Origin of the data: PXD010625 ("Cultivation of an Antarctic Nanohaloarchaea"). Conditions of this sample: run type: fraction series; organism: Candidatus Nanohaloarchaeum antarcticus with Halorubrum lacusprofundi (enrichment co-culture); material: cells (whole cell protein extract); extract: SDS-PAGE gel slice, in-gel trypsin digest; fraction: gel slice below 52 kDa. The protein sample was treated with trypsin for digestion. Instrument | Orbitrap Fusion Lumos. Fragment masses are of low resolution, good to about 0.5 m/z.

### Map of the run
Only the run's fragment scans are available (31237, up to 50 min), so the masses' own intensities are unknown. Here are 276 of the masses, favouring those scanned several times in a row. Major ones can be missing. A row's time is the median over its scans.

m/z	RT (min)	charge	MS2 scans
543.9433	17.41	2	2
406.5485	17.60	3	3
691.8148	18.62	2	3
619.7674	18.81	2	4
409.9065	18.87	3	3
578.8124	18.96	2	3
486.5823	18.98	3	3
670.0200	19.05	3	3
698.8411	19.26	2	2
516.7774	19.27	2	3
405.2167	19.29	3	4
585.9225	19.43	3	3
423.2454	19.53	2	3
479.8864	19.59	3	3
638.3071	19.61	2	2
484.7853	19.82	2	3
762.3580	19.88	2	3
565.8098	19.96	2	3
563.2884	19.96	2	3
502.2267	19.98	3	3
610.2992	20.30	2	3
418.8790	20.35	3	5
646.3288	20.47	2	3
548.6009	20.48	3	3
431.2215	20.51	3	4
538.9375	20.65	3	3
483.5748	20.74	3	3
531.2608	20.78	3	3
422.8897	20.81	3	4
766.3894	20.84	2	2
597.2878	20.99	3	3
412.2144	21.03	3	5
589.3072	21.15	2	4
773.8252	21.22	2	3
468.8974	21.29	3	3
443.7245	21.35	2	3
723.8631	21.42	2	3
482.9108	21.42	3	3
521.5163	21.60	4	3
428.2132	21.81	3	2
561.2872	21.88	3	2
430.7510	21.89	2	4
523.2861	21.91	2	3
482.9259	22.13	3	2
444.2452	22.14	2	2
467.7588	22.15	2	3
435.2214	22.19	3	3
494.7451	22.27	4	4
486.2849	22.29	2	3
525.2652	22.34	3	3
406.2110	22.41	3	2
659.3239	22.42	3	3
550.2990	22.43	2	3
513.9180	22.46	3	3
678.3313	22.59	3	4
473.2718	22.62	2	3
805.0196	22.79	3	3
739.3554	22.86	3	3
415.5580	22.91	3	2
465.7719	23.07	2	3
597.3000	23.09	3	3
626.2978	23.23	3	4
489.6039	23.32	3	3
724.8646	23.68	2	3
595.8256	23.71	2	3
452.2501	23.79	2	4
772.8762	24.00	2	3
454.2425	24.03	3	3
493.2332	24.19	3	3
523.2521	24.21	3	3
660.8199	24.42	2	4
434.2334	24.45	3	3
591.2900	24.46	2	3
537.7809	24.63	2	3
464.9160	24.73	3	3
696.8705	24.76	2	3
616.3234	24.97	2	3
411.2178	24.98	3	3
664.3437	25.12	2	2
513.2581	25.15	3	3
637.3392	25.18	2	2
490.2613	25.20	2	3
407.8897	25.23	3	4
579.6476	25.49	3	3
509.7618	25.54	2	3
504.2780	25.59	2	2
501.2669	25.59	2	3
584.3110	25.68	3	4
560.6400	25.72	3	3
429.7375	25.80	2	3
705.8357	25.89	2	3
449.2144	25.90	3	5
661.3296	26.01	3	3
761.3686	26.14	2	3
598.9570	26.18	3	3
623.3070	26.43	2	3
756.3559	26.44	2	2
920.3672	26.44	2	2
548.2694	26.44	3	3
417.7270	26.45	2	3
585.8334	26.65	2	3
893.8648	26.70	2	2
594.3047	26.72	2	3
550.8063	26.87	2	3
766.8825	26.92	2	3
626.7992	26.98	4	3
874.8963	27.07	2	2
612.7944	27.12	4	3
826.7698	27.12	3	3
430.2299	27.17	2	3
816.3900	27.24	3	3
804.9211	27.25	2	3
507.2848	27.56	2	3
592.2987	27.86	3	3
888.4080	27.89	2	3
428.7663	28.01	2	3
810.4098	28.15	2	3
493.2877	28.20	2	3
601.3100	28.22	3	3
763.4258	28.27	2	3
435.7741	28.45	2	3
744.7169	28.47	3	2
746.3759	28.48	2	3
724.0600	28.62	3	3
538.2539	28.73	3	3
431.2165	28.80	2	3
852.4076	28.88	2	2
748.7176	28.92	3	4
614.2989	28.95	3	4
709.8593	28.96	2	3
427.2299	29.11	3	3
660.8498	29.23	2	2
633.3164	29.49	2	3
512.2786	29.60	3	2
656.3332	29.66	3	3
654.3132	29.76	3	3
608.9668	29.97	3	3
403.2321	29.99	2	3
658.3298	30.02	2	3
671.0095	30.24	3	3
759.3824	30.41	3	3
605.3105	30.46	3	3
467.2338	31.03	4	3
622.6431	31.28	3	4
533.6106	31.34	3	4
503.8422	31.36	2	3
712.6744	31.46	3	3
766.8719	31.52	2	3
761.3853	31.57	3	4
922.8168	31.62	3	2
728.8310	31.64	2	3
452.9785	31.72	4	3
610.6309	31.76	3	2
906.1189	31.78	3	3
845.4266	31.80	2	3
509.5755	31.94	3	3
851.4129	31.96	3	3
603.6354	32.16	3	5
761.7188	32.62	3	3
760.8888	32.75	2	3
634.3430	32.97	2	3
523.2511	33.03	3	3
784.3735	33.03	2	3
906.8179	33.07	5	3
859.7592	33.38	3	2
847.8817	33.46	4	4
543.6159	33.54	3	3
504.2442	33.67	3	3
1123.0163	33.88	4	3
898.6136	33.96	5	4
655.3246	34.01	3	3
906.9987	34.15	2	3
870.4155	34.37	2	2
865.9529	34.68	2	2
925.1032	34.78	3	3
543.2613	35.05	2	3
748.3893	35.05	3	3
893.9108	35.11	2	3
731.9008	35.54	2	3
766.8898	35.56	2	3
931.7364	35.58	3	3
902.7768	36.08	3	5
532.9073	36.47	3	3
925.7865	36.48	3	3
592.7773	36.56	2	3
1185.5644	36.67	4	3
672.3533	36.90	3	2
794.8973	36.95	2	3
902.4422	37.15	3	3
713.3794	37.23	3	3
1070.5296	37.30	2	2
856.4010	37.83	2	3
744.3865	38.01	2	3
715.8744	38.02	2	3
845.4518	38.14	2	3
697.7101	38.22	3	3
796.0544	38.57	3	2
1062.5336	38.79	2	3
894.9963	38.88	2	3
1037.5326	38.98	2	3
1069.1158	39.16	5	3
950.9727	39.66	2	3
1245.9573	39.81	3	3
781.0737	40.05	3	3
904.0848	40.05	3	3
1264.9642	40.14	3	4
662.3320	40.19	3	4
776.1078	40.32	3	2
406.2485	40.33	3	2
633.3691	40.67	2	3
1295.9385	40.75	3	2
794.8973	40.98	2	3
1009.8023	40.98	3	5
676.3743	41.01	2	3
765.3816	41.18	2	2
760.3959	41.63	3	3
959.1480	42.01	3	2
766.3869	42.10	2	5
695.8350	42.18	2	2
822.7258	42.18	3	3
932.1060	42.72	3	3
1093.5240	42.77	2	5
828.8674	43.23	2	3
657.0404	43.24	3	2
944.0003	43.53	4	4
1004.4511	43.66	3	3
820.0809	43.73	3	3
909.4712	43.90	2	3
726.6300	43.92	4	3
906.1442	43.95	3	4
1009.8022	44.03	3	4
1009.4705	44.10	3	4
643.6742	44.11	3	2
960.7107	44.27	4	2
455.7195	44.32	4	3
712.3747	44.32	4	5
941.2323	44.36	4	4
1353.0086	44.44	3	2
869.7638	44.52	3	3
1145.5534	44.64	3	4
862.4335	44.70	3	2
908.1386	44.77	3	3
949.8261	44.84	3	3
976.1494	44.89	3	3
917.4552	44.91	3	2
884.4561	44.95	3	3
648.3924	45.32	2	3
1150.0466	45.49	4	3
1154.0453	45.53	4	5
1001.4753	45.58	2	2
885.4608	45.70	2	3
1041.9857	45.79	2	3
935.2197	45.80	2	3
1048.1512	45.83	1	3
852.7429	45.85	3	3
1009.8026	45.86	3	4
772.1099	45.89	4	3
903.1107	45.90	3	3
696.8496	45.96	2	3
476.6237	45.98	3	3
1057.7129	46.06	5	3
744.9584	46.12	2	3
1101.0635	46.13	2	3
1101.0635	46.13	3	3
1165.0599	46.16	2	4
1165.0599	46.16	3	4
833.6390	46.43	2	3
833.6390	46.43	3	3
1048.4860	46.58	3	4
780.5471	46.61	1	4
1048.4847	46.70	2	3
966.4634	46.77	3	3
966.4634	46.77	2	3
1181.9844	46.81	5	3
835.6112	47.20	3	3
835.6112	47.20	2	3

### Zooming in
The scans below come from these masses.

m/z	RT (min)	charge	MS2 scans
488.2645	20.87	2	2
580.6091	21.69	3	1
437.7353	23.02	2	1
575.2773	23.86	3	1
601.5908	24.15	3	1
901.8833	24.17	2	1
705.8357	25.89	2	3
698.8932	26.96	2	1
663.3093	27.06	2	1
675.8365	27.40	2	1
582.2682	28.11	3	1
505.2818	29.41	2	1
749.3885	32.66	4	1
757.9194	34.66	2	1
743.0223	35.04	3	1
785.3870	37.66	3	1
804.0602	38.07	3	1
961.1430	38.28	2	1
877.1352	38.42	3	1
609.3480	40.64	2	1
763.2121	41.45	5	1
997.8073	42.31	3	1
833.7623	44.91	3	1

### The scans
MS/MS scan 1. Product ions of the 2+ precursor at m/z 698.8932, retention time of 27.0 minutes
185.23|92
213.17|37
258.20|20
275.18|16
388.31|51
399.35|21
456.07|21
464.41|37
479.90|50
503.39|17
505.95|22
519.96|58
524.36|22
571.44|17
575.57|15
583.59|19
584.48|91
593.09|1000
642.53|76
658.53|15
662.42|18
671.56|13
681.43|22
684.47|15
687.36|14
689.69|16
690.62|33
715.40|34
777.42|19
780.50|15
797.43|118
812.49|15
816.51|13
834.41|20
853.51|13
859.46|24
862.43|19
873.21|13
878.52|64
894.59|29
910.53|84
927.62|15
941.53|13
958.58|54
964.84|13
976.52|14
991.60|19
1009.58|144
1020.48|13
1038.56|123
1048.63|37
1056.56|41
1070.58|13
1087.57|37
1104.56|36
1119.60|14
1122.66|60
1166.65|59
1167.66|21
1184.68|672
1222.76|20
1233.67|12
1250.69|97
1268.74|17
Marked peaks:
275.18	y2 +QK
388.31	y3 +L
859.46	y7
958.58	y8 +V
479.90	y8^2
1087.57	y9 +E
1184.68	y10 +P
593.09	y10^2
642.53	y11^2 +V
213.17	b2 +LV
894.59	b8
1009.58	b9 +D
1122.66	b10 +L
1250.69	b11 +Q
258.20	y2-NH3
1166.65	y10-H2O
1104.56	b10-H2O
185.23	a2
Best candidate: LVPEVRAEDLQK
Confidence: 99%
Other possibilities: none

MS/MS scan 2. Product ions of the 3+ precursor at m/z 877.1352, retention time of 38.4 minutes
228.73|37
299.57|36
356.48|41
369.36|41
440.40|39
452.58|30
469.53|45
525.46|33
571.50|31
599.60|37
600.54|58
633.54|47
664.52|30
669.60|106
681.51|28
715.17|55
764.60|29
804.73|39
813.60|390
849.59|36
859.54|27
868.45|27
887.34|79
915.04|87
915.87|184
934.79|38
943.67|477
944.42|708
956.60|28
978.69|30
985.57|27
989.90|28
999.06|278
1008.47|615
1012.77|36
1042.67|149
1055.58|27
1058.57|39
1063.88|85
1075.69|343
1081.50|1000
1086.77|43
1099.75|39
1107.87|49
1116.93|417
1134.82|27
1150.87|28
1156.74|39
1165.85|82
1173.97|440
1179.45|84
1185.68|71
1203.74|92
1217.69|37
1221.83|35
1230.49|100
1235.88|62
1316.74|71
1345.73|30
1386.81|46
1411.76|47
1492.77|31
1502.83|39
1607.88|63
Marked peaks:
669.60	y7
1042.67	y10 +PFE
664.52	y12^2 +ER
764.60	y14^2 +VT
915.04	y17^2 +GFP
943.67	y18^2 +G
1081.50	y20^2 +FQ
1116.93	y21^2 +A
1173.97	y22^2 +N
1230.49	y23^2 +I
1411.76	y13-NH3
1607.88	y15-NH3
Best candidate: GIINAFQGGFPVTERPFEPAAAALR
Confidence: 99%
Other possibilities: none

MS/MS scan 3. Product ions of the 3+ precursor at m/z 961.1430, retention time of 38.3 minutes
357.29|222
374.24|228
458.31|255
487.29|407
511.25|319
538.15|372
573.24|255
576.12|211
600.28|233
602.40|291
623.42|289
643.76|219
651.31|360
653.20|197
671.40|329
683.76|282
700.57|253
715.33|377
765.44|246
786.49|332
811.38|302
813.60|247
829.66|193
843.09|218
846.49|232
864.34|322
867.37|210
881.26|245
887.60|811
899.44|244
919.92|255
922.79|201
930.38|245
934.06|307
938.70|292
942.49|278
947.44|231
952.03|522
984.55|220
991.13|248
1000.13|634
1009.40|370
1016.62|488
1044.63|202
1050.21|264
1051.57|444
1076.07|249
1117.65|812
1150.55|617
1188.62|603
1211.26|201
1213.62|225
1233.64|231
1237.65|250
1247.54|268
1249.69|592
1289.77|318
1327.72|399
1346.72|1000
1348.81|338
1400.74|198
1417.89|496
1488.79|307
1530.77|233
Marked peaks:
374.24	y3 +AQR
487.29	y4 +L
602.40	y5 +D
715.33	y6 +L
786.49	y7 +A
887.60	y8 +T
1016.62	y9 +E
1117.65	y10 +T
1188.62	y11 +A
1289.77	y12 +T
1346.72	y13 +G
1417.89	y14 +A
1488.79	y15 +A
1009.40	y21^2
538.15	b4
651.31	b5 +I
1233.64	b11
357.29	y3-NH3
1400.74	y14-NH3
700.57	y14-H2O^2
942.49	b8-H2O
1044.63	b9-NH3
846.49	b17^2 or b7-NH3
Best candidate: MYNEILVPTDGSAAAGTATETALDLAQR at M+2
Confidence: 99%
Other possibilities: none

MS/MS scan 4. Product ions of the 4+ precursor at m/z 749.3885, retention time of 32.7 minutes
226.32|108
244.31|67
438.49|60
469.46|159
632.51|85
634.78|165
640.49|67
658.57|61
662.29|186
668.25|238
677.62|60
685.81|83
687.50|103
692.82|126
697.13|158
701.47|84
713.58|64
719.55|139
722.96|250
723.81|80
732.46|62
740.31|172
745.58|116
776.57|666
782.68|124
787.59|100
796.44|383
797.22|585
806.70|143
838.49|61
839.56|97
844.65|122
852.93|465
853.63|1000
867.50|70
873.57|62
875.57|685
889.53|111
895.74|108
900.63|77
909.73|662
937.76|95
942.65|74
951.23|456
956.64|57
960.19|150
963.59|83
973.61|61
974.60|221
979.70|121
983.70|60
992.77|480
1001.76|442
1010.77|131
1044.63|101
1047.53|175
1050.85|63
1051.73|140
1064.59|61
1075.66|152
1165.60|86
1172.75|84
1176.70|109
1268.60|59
Marked peaks:
244.31	y2 +PK
469.46	y4 +PK
632.51	y5 +Y
719.55	y6 +S
776.57	y7 +G
875.57	y8 +V
438.49	y8^2
974.60	y9 +V
1075.66	y10 +T
1176.70	y11 +T
658.57	b5
1047.53	b8 +HDH
687.50	b11^2 +PND
722.96	b12^2 +A
796.44	b13^2 +F
852.93	b14^2 +L
909.73	b15^2 +L
960.19	b16^2 +T
1010.77	b17^2 +T
740.31	b19^3 +VV
701.47	y6-H2O
956.64	y9-H2O
787.59	b13-H2O^2
900.63	b15-H2O^2
951.23	b16-H2O^2
1001.76	b17-H2O^2
1172.75	b21-H2O^2
Best candidate: EQFRPHDHPNDAFLLTTVVGSYPKPK at M+1
Confidence: 99%
Other possibilities: none

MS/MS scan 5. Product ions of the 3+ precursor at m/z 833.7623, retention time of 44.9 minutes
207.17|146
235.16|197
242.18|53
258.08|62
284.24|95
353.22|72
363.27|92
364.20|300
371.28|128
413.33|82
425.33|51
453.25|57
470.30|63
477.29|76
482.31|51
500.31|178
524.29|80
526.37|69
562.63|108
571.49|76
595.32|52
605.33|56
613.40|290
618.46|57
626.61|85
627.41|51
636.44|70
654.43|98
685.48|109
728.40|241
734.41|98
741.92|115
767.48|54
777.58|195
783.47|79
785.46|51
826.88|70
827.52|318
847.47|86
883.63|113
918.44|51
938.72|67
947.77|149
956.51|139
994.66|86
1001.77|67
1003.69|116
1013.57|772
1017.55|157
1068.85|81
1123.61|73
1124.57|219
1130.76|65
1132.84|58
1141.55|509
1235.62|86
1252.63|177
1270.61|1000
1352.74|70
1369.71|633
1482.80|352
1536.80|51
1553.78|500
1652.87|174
Marked peaks:
363.27	y3 +TSR
500.31	y4 +H
613.40	y5 +L
728.40	y6 +D
827.52	y7 +V
956.51	y8 +E
1013.57	y9 +G
1141.55	y10 +Q
571.49	y10^2
1270.61	y11 +E
1369.71	y12 +V
685.48	y12^2
1482.80	y13 +L
741.92	y13^2
1553.78	y14 +A
777.58	y14^2
1652.87	y15 +V
826.88	y15^2
883.63	y16^2 +L
1068.85	y19^2 +LQE
235.16	b2 +YA
364.20	b3 +E
477.29	b4 +L
605.33	b5 +Q
734.41	b6 +E
847.47	b7 +L
1017.55	b9 +VA
1130.76	b10 +L
482.31	y4-H2O
595.32	y5-H2O
1123.61	y10-H2O
1252.63	y11-H2O
1352.74	y12-NH3
1536.80	y14-NH3
207.17	a2
918.44	a8
Best candidate: YAELQELVALVEQGEVDLHTSR
Confidence: 99%
Other possibilities: none

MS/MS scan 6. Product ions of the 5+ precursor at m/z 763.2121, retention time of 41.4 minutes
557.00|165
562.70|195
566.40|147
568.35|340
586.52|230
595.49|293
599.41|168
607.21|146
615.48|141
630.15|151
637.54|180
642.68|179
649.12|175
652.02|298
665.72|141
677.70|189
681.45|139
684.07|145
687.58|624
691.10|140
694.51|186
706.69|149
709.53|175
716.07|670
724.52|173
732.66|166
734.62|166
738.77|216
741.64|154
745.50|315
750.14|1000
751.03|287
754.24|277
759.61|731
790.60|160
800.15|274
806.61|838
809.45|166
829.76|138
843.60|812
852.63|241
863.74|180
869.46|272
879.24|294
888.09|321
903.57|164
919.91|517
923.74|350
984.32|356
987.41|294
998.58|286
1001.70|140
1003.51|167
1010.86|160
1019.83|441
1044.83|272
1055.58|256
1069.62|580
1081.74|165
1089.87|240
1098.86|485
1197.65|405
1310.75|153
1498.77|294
Marked peaks:
568.35	y4
681.45	y5 +L
869.46	y7 +TS
998.58	y8 +E
1069.62	y9 +A
1197.65	y10 +K
599.41	y10^2
1310.75	y11 +L
706.69	y12^2 +T
1498.77	y13 +S
750.14	y13^2
806.61	y14^2 +I
984.32	y17^2 +QNL
1019.83	y18^2 +A
1098.86	y20^2 +SA
595.49	b11^2
652.02	b12^2 +I
687.58	b13^2 +A
716.07	b14^2 +G
852.63	b17^2 +SVS
888.09	b18^2 +A
923.74	b19^2 +A
879.24	b18-H2O^2
566.40	a5
1044.83	b21^2 or b31^3
Best candidate: VEEVHPRGALTIAGSVSAAQNLISTLKAETSLYETR
Confidence: 99%
Other possibilities: none

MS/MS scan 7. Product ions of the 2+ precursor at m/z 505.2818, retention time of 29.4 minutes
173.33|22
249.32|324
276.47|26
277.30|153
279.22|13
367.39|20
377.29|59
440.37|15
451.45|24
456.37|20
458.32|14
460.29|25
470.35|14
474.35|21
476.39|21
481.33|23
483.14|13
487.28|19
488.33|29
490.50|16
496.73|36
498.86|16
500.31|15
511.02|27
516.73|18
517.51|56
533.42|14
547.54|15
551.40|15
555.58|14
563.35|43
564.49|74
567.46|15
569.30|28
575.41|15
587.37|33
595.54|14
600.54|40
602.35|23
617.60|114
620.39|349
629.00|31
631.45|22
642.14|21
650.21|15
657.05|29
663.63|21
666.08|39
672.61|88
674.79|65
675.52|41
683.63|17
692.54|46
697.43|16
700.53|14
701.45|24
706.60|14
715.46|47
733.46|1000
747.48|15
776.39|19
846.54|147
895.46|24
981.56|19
Marked peaks:
377.29	y3 +TEK
476.39	y4 +V
563.35	y5 +S
620.39	y6 +G
733.46	y7 +L
367.39	y7^2
846.54	y8 +L
277.30	b2 +YL
602.35	y6-H2O
715.46	y7-H2O
249.32	a2
Best candidate: YLLGSVTEK
Confidence: 99%
Other possibilities: none

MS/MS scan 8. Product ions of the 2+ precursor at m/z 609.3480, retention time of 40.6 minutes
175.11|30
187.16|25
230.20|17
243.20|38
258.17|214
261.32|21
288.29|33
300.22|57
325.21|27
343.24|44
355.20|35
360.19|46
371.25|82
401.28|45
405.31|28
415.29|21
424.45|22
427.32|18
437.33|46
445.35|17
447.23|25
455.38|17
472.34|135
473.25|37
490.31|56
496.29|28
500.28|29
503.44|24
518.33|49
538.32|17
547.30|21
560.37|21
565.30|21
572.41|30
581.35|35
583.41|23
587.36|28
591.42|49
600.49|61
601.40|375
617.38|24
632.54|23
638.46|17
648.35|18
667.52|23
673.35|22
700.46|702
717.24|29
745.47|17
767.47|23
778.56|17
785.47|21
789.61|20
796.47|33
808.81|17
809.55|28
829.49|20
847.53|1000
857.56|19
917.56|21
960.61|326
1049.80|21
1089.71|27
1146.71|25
Marked peaks:
175.11	y1 +R
288.29	y2 +L
401.28	y3 +L
472.34	y4 +A
601.40	y5 +E
700.46	y6 +V
847.53	y7 +F
424.45	y7^2
960.61	y8 +L
1089.71	y9 +E
1146.71	y10 +G
258.17	b3 +AGE
371.25	b4 +L
518.33	b5 +F
617.38	b6 +V
583.41	y5-H2O
829.49	y7-H2O
500.28	b5-H2O
343.24	a4
490.31	a5
473.25	y4 M+1
Best candidate: AGELFVEALLR
Confidence: 99%
Other possibilities: none

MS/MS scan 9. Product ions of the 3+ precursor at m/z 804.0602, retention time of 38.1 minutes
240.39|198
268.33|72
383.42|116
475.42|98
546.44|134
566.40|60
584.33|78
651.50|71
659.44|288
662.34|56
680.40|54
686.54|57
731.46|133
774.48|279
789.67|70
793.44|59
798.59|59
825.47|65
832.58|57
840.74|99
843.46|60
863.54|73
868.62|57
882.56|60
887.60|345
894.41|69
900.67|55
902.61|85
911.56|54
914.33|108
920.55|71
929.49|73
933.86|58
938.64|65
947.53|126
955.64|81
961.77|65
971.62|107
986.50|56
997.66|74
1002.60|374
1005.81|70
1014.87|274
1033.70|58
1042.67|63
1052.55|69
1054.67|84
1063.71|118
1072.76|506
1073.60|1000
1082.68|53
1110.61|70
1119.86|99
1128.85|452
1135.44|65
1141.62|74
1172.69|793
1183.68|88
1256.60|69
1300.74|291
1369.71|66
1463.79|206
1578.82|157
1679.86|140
Marked peaks:
475.42	y4
546.44	y5 +A
659.44	y6 +L
774.48	y7 +D
887.60	y8 +I
1002.60	y9 +D
1073.60	y10 +A
1172.69	y11 +V
1300.74	y12 +K
1463.79	y13 +Y
1578.82	y14 +D
1679.86	y15 +T
840.74	y15^2
914.33	y16^2 +F
1014.87	y18^2 +SN
1128.85	y20^2 +LD
268.33	b2 +[Carbamidomethyl]-PL
383.42	b3 +D
584.33	b5 +SN
731.46	b6 +F
832.58	b7 +T
947.53	b8 +D
1110.61	b9 +Y
1119.86	y20-H2O^2
566.40	b5-H2O
929.49	b8-H2O
240.39	a2
Best candidate: [Carbamidomethyl]-PLDSNFTDYKVADIDLAGWGR
Confidence: 80%
Other possibilities: PLD[Carbamidomethyl]SNFTDYKVADIDLAGWGR 5%
The fragments leave the site open.

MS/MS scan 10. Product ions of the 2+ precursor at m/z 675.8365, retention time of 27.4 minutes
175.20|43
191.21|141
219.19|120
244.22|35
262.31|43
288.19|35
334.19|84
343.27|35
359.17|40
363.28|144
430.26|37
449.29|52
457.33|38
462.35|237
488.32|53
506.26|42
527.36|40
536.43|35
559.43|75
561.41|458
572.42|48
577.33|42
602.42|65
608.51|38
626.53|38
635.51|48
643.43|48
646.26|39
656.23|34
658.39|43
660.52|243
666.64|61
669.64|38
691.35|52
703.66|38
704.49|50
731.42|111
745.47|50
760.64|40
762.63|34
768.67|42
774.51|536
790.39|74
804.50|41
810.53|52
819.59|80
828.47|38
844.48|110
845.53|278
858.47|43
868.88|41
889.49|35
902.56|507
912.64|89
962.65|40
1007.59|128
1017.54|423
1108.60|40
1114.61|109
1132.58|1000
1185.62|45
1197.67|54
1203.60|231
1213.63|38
Marked peaks:
175.20	y1 +R
262.31	y2 +S
363.28	y3 +T
462.35	y4 +V
561.41	y5 +V
660.52	y6 +V
774.51	y7 +N
845.53	y8 +A
902.56	y9 +G
1017.54	y10 +D
1132.58	y11 +D
1203.60	y12 +A
602.42	y12^2
219.19	b2 +FA
334.19	b3 +D
449.29	b4 +D
506.26	b5 +G
577.33	b6 +A
691.35	b7 +N
790.39	b8 +V
889.49	b9 +V
244.22	y2-H2O
643.43	y6-NH3
828.47	y8-NH3
1114.61	y11-H2O
1185.62	y12-H2O
488.32	b5-H2O
191.21	a2
Best candidate: FADDGANVVVTSR
Confidence: 99%
Other possibilities: none

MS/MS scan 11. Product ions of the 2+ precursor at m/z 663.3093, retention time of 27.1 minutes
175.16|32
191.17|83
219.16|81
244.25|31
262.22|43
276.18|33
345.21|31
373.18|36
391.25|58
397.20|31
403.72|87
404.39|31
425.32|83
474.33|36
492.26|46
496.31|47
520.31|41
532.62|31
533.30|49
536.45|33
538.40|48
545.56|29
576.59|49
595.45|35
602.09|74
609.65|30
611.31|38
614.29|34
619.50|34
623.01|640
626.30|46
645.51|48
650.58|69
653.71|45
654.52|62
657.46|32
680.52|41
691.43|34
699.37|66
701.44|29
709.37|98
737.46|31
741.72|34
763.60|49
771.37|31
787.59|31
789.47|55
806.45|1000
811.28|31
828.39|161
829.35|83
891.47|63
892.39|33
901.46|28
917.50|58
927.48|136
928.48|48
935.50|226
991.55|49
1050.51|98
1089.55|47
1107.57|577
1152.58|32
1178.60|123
Marked peaks:
175.16	y1 +R
262.22	y2 +S
425.32	y3 +Y
538.40	y4 +I
709.37	y6 +GN
806.45	y7 +P
403.72	y7^2
935.50	y8 +E
1050.51	y9 +D
1107.57	y10 +G
1178.60	y11 +A
219.16	b2 +FA
276.18	b3 +G
391.25	b4 +D
901.46	b9
244.25	y2-H2O
691.43	y6-H2O
789.47	y7-NH3
917.50	y8-H2O
1089.55	y10-H2O
373.18	b4-H2O
771.37	b8-NH3
191.17	a2
492.26	a5
Best candidate: FAGDEPGNIYSR
Confidence: 99%
Other possibilities: none

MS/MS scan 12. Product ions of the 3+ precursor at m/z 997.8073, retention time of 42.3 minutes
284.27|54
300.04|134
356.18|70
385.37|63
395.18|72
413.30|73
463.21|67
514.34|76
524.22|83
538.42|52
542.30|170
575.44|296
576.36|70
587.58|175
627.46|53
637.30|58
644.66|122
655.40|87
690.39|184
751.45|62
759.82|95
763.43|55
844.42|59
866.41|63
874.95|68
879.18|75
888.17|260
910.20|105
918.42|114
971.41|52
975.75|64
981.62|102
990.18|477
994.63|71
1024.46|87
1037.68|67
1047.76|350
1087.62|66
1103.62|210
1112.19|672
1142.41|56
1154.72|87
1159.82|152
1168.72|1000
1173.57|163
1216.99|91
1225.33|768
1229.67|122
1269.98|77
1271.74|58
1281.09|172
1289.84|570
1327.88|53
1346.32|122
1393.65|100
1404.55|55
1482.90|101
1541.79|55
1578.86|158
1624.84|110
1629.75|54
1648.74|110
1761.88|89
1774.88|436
Marked peaks:
575.44	y5
690.39	y6 +D
918.42	y8 +LD
1173.57	y10 +VR
587.58	y10^2
759.82	y13^2 +NDD
910.20	y16^2 +ATE
990.18	y17^2 +C[Carbamidomethyl]
1047.76	y18^2 +D
1112.19	y19^2 +E
1168.72	y20^2 +I
1225.33	y21^2 +I
1289.84	y22^2 +E
1346.32	y23^2 +L
300.04	b3 +EGL
413.30	b4 +L
542.30	b5 +E
655.40	b6 +I
1271.74	y11-NH3
1629.75	y14-NH3
1393.65	y24-H2O^2
395.18	b4-H2O
524.22	b5-H2O
637.30	b6-H2O
994.63	b9-H2O
514.34	a5
627.46	a6
1159.82	y20-H2O^2 or y20-NH3^2
576.36	y5 M+1
Best candidate: EGLLEIIEDC[Carbamidomethyl]ATENDDVRLDDVGFPR at M+1
Confidence: 95%
Other possibilities: none

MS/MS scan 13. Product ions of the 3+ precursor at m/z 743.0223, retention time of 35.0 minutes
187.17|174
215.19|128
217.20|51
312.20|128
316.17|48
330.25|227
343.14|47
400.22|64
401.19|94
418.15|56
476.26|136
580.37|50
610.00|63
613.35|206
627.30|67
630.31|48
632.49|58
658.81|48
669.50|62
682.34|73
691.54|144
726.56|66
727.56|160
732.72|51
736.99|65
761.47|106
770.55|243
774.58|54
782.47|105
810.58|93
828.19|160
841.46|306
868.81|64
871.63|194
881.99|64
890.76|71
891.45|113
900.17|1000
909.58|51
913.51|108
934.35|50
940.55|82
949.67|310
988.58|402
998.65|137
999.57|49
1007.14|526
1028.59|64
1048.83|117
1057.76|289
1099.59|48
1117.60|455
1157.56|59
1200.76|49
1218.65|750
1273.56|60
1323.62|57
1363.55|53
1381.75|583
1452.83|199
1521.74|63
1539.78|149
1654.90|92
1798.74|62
Marked peaks:
476.26	y4
613.35	y5 +H
841.46	y7 +VE
988.58	y8 +F
1117.60	y9 +E
1218.65	y10 +T
610.00	y10^2
1381.75	y11 +Y
691.54	y11^2
1452.83	y12 +A
1539.78	y13 +S
770.55	y13^2
1654.90	y14 +D
828.19	y14^2
871.63	y15^2 +S
1798.74	y16 +G
900.17	y16^2
949.67	y17^2 +V
1007.14	y18^2 +D
1057.76	y19^2 +T
215.19	b2 +IT
330.25	b3 +D
1099.59	y9-H2O
682.34	y11-H2O^2
1521.74	y13-H2O
761.47	y13-H2O^2
940.55	y17-H2O^2
312.20	b3-H2O
187.17	a2
1048.83	y19-H2O^2 or y19-NH3^2
Best candidate: ITDVGSDSAYTEFVEHSLTR
Confidence: 99%
Other possibilities: none

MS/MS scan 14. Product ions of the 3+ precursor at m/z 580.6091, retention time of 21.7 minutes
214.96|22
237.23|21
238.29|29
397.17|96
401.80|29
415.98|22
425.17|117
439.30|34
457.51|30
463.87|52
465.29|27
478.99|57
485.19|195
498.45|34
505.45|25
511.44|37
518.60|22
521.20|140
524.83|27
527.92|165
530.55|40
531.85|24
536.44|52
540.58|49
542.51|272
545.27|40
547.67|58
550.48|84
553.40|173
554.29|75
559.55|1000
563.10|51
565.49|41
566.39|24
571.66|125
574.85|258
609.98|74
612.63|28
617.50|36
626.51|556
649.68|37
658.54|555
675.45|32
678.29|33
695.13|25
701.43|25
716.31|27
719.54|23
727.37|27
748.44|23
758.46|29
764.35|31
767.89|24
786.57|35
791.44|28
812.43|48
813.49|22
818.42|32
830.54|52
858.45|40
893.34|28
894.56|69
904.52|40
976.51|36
Marked peaks:
830.54	y7
465.29	y8^2 +V
609.98	y11^2 +AM[Oxidation]A
658.54	y12^2 +P
485.19	y13^3 +H
542.51	y15^3 +GD
425.17	b4
397.17	b8-H2O^2 or a4
Best candidate: DGDHPAM[Oxidation]AVTTAERPR
Confidence: 90%
Other possibilities: none

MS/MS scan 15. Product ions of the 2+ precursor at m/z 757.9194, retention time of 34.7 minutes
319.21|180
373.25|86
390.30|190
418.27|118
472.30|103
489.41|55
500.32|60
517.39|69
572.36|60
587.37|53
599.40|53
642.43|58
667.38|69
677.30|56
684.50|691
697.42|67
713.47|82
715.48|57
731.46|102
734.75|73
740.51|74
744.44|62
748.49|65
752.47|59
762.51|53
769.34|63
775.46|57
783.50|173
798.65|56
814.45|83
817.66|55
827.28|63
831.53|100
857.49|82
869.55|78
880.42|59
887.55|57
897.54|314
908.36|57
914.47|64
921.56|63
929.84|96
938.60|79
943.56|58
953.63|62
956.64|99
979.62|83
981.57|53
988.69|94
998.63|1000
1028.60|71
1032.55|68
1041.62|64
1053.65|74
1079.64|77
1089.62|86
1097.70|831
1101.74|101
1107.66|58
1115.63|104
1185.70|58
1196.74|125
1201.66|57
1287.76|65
Marked peaks:
587.37	y5
684.50	y6 +P
783.50	y7 +V
897.54	y8 +N
998.63	y9 +T
1097.70	y10 +V
1196.74	y11 +V
319.21	b3 +FGN
418.27	b4 +V
517.39	b5 +V
831.53	b8 +TNV
667.38	y6-NH3
981.57	y9-NH3
1079.64	y10-H2O
500.32	b5-NH3
715.48	b7-NH3
814.45	b8-NH3
390.30	a4
489.41	a5
Best candidate: FGNVVTNVPGELIR
Confidence: 99%
Other possibilities: none

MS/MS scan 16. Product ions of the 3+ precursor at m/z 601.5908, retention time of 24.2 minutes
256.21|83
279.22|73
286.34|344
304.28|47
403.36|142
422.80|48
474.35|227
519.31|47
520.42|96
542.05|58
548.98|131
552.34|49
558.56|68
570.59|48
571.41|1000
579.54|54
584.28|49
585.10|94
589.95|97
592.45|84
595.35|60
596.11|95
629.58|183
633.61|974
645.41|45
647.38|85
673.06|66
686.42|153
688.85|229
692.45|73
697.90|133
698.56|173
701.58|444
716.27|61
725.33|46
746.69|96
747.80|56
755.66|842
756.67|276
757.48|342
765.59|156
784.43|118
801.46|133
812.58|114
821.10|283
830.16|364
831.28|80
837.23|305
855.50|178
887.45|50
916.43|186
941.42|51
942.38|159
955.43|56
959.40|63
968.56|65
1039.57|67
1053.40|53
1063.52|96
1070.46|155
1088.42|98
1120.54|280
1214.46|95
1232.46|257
Marked peaks:
304.28	y2 +ER
403.36	y3 +V
474.35	y4 +A
571.41	y5 +P
286.34	y5^2
686.42	y6 +D
801.46	y7 +D
916.43	y8 +D
1063.52	y9 +F
1120.54	y10 +G
629.58	y11^2 +H
673.06	y12^2 +S
701.58	y13^2 +G
765.59	y14^2 +Q
830.16	y15^2 +E
887.45	b9
1232.46	b12 +DDD
784.43	y7-NH3
821.10	y15-H2O^2
256.21	b3-H2O
1214.46	b12-H2O
Best candidate: GSEQGSHGFDDDPAVER
Confidence: 99%
Other possibilities: none

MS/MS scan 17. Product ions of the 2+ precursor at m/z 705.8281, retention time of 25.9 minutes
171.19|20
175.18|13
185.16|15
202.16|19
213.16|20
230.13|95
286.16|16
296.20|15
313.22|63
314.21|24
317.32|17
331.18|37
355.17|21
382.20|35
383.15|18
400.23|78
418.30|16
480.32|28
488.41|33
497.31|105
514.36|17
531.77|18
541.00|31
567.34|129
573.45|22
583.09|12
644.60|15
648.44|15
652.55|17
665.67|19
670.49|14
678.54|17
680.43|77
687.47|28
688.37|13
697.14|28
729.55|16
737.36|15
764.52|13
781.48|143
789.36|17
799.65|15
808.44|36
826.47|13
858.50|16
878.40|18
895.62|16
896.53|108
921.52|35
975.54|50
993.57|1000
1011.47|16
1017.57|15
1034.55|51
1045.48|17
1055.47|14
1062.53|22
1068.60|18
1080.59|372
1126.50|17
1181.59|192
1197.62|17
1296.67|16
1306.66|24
Marked peaks:
480.32	y4
567.34	y5 +S
680.43	y6 +I
781.48	y7 +T
896.53	y8 +D
993.57	y9 +P
1080.59	y10 +S
541.00	y10^2
1181.59	y11 +T
230.13	b2 +ND
331.18	b3 +T
382.20	y7-H2O^2
975.54	y9-H2O
488.41	y9-H2O^2
1062.53	y10-H2O
313.22	b3-H2O
400.23	b4-H2O
497.31	b5-H2O or y9^2
Best candidate: NDTSPDTISYAAR
Confidence: 99%
Other possibilities: none

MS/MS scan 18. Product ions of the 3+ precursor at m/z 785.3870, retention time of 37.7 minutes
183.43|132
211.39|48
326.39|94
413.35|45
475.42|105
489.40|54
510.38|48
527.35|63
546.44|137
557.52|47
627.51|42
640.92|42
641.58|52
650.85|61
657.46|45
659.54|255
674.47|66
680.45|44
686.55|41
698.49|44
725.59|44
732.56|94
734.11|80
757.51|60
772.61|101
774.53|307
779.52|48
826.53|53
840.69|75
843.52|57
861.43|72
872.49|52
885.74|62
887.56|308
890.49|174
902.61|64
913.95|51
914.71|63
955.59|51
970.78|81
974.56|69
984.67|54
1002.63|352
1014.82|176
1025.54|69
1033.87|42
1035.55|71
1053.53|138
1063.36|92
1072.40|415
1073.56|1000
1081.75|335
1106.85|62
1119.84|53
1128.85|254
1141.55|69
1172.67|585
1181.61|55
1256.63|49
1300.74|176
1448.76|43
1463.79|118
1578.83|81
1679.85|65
Marked peaks:
475.42	y4
546.44	y5 +A
659.54	y6 +L
774.53	y7 +D
887.56	y8 +I
1002.63	y9 +D
1073.56	y10 +A
1172.67	y11 +V
1300.74	y12 +K
650.85	y12^2
1463.79	y13 +Y
732.56	y13^2
1578.83	y14 +D
1679.85	y15 +T
840.69	y15^2
913.95	y16^2 +F
970.78	y17^2 +N
1014.82	y18^2 +S
1072.40	y19^2 +D
1128.85	y20^2 +L
211.39	b2 +PL
326.39	b3 +D
413.35	b4 +S
527.35	b5 +N
674.47	b6 +F
890.49	b8 +TD
1053.53	b9 +Y
1181.61	b10 +K
640.92	b11^2 +V
734.11	b13^2 +AD
984.67	y9-H2O
1063.36	y19-H2O^2
510.38	b5-NH3
657.46	b6-NH3
872.49	b8-H2O
1035.55	b9-H2O
1448.76	b13-H2O
183.43	a2
1025.54	a9
Best candidate: PLDSNFTDYKVADIDLAGWGR at M+1
Confidence: 99%
Other possibilities: none

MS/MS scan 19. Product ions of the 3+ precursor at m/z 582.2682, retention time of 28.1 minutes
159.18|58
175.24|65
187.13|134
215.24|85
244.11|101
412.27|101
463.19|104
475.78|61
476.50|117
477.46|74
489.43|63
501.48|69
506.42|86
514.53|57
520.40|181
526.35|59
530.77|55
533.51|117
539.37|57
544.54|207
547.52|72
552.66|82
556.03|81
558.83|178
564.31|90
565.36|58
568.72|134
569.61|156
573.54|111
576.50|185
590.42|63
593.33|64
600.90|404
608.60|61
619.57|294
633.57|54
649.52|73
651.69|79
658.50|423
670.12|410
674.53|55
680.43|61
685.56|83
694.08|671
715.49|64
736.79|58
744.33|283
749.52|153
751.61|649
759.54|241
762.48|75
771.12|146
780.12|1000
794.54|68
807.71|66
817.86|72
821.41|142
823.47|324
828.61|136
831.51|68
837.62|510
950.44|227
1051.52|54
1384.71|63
Marked peaks:
175.24	y1 +R
593.33	y4 +RFD
821.41	y6 +ID
950.44	y7 +E
475.78	y7^2
544.54	y8^2 +H
600.90	y9^2 +L
658.50	y10^2 +D
694.08	y11^2 +A
751.61	y12^2 +D
501.48	y12^3
780.12	y13^2 +G
520.40	y13^3
837.62	y14^2 +D
558.83	y14^3
187.13	b2 +AD
244.11	b3 +G
649.52	y10-H2O^2
771.12	y13-H2O^2
828.61	y14-H2O^2
412.27	b5-H2O
159.18	a2
Best candidate: ADGDADLHEIDRFDR
Confidence: 99%
Other possibilities: none

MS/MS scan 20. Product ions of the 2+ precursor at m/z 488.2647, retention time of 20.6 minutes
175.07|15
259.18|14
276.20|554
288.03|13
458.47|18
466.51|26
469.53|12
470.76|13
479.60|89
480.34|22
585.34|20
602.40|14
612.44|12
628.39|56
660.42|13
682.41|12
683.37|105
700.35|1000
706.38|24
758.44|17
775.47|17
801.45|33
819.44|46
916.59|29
Marked peaks:
276.20	y2 +TR
706.38	y6
819.44	y7 +L
585.34	b5
700.35	b6 +D
682.41	b6-H2O
683.37	b6-NH3
479.60	prec-H2O^2
Best candidate: RLSEVDTR
Confidence: 99%
Other possibilities: none

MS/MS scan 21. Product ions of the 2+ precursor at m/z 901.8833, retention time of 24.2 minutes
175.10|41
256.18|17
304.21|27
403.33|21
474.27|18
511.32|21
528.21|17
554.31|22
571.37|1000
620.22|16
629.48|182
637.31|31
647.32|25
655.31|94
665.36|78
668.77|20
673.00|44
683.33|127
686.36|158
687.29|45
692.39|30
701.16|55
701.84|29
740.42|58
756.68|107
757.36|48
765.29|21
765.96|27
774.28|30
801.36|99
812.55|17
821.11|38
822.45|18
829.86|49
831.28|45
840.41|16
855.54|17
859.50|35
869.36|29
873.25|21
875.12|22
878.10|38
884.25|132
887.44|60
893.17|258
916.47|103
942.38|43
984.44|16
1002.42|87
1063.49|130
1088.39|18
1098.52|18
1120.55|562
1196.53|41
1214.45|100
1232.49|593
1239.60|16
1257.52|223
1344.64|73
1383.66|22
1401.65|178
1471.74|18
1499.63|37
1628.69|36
The same neutral mass as scan 16, in a different charge state and at about the same time. Recurring here: that scan's y7, y8, y9, y10, y11^2, y12^2, y14^2 and y15^2.
Marked peaks:
175.10	y1 +R
304.21	y2 +E
403.33	y3 +V
474.27	y4 +A
571.37	y5 +P
686.36	y6 +D
801.36	y7 +D
916.47	y8 +D
1063.49	y9 +F
1120.55	y10 +G
1257.52	y11 +H
629.48	y11^2
1344.64	y12 +S
673.00	y12^2
1401.65	y13 +G
765.29	y14^2 +Q
829.86	y15^2 +E
683.33	b7
740.42	b8 +G
887.44	b9 +F
1002.42	b10 +D
1232.49	b12 +DD
1499.63	b15 +PAV
1628.69	b16 +E
554.31	y5-NH3
1239.60	y11-H2O
256.18	b3-H2O
528.21	b6-H2O
665.36	b7-H2O
869.36	b9-H2O
984.44	b10-H2O
1214.45	b12-H2O
655.31	a7
859.50	a9
893.17	prec-H2O^2
687.29	y6 M+1
Best candidate: GSEQGSHGFDDDPAVER
Confidence: 99%
Other possibilities: none

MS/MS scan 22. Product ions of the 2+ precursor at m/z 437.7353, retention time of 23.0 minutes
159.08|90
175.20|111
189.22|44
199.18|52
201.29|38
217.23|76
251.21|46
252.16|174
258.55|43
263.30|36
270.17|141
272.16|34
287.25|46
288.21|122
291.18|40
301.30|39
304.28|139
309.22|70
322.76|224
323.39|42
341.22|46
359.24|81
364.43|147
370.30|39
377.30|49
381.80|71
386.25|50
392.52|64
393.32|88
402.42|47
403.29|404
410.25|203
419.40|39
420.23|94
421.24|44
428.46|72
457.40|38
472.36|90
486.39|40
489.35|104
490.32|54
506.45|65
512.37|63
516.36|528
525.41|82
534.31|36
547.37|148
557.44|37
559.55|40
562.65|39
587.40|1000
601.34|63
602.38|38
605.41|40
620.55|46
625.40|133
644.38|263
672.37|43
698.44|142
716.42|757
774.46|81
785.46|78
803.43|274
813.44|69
Marked peaks:
175.20	y1 +R
304.28	y2 +E
403.29	y3 +V
516.36	y4 +L
587.40	y5 +A
716.42	y6 +E
803.43	y7 +S
159.08	b2 +AS
288.21	b3 +E
359.24	b4 +A
472.36	b5 +L
287.25	y2-NH3
386.25	y3-NH3
698.44	y6-H2O
785.46	y7-H2O
393.32	y7-H2O^2
270.17	b3-H2O
341.22	b4-H2O
672.37	a7
Best candidate: ASEALVER
Confidence: 98%
Other possibilities: none

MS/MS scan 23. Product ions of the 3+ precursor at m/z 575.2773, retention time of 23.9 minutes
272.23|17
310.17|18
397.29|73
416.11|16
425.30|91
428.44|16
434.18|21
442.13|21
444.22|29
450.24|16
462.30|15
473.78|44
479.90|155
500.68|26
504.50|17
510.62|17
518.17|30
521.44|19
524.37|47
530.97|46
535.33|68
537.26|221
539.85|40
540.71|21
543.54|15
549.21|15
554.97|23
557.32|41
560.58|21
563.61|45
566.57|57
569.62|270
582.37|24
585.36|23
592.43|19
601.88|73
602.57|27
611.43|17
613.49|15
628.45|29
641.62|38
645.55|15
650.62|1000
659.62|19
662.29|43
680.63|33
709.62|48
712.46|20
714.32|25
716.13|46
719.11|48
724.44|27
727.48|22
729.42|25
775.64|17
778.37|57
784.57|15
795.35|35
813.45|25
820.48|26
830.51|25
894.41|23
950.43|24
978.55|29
Compared with scan 14, this peptide measures about 16.00 Da lighter. The peaks in common include that scan's b4 and y7. Moved by the same mass, divided by the ion's charge: scan 14's y11^2 to 601.88, y12^2 to 650.62, y13^3 to 479.90, y15^3 to 537.26.
Marked peaks:
557.32	y4
628.45	y5 +A
729.42	y6 +T
830.51	y7 +T
566.57	y10^2 +MAV
601.88	y11^2 +A
650.62	y12^2 +P
719.11	y13^2 +H
479.90	y13^3
537.26	y15^3 +GD
425.30	b4
724.44	b7 +PAM
795.35	b8 +A
894.41	b9 +V
569.62	prec-H2O^3
Best candidate: DGDHPAMAVTTAERPR
Confidence: 99%
Other possibilities: none

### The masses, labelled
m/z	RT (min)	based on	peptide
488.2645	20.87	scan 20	RLSEVDTR
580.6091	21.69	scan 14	DGDHPAM[Oxidation]AVTTAERPR
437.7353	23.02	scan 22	ASEALVER
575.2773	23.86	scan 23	DGDHPAMAVTTAERPR
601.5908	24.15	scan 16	GSEQGSHGFDDDPAVER
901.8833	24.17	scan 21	GSEQGSHGFDDDPAVER
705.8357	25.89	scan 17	NDTSPDTISYAAR
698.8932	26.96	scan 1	LVPEVRAEDLQK
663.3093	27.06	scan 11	FAGDEPGNIYSR
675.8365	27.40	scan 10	FADDGANVVVTSR
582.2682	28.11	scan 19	ADGDADLHEIDRFDR
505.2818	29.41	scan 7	YLLGSVTEK
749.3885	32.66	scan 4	EQFRPHDHPNDAFLLTTVVGSYPKPK at M+1
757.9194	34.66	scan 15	FGNVVTNVPGELIR
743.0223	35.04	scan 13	ITDVGSDSAYTEFVEHSLTR
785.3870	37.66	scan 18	PLDSNFTDYKVADIDLAGWGR at M+1
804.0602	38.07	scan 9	[Carbamidomethyl]-PLDSNFTDYKVADIDLAGWGR (site uncertain)
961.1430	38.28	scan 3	MYNEILVPTDGSAAAGTATETALDLAQR at M+2
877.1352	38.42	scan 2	GIINAFQGGFPVTERPFEPAAAALR
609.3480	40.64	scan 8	AGELFVEALLR
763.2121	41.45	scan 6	VEEVHPRGALTIAGSVSAAQNLISTLKAETSLYETR
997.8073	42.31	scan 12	EGLLEIIEDC[Carbamidomethyl]ATENDDVRLDDVGFPR at M+1
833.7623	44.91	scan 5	YAELQELVALVEQGEVDLHTSR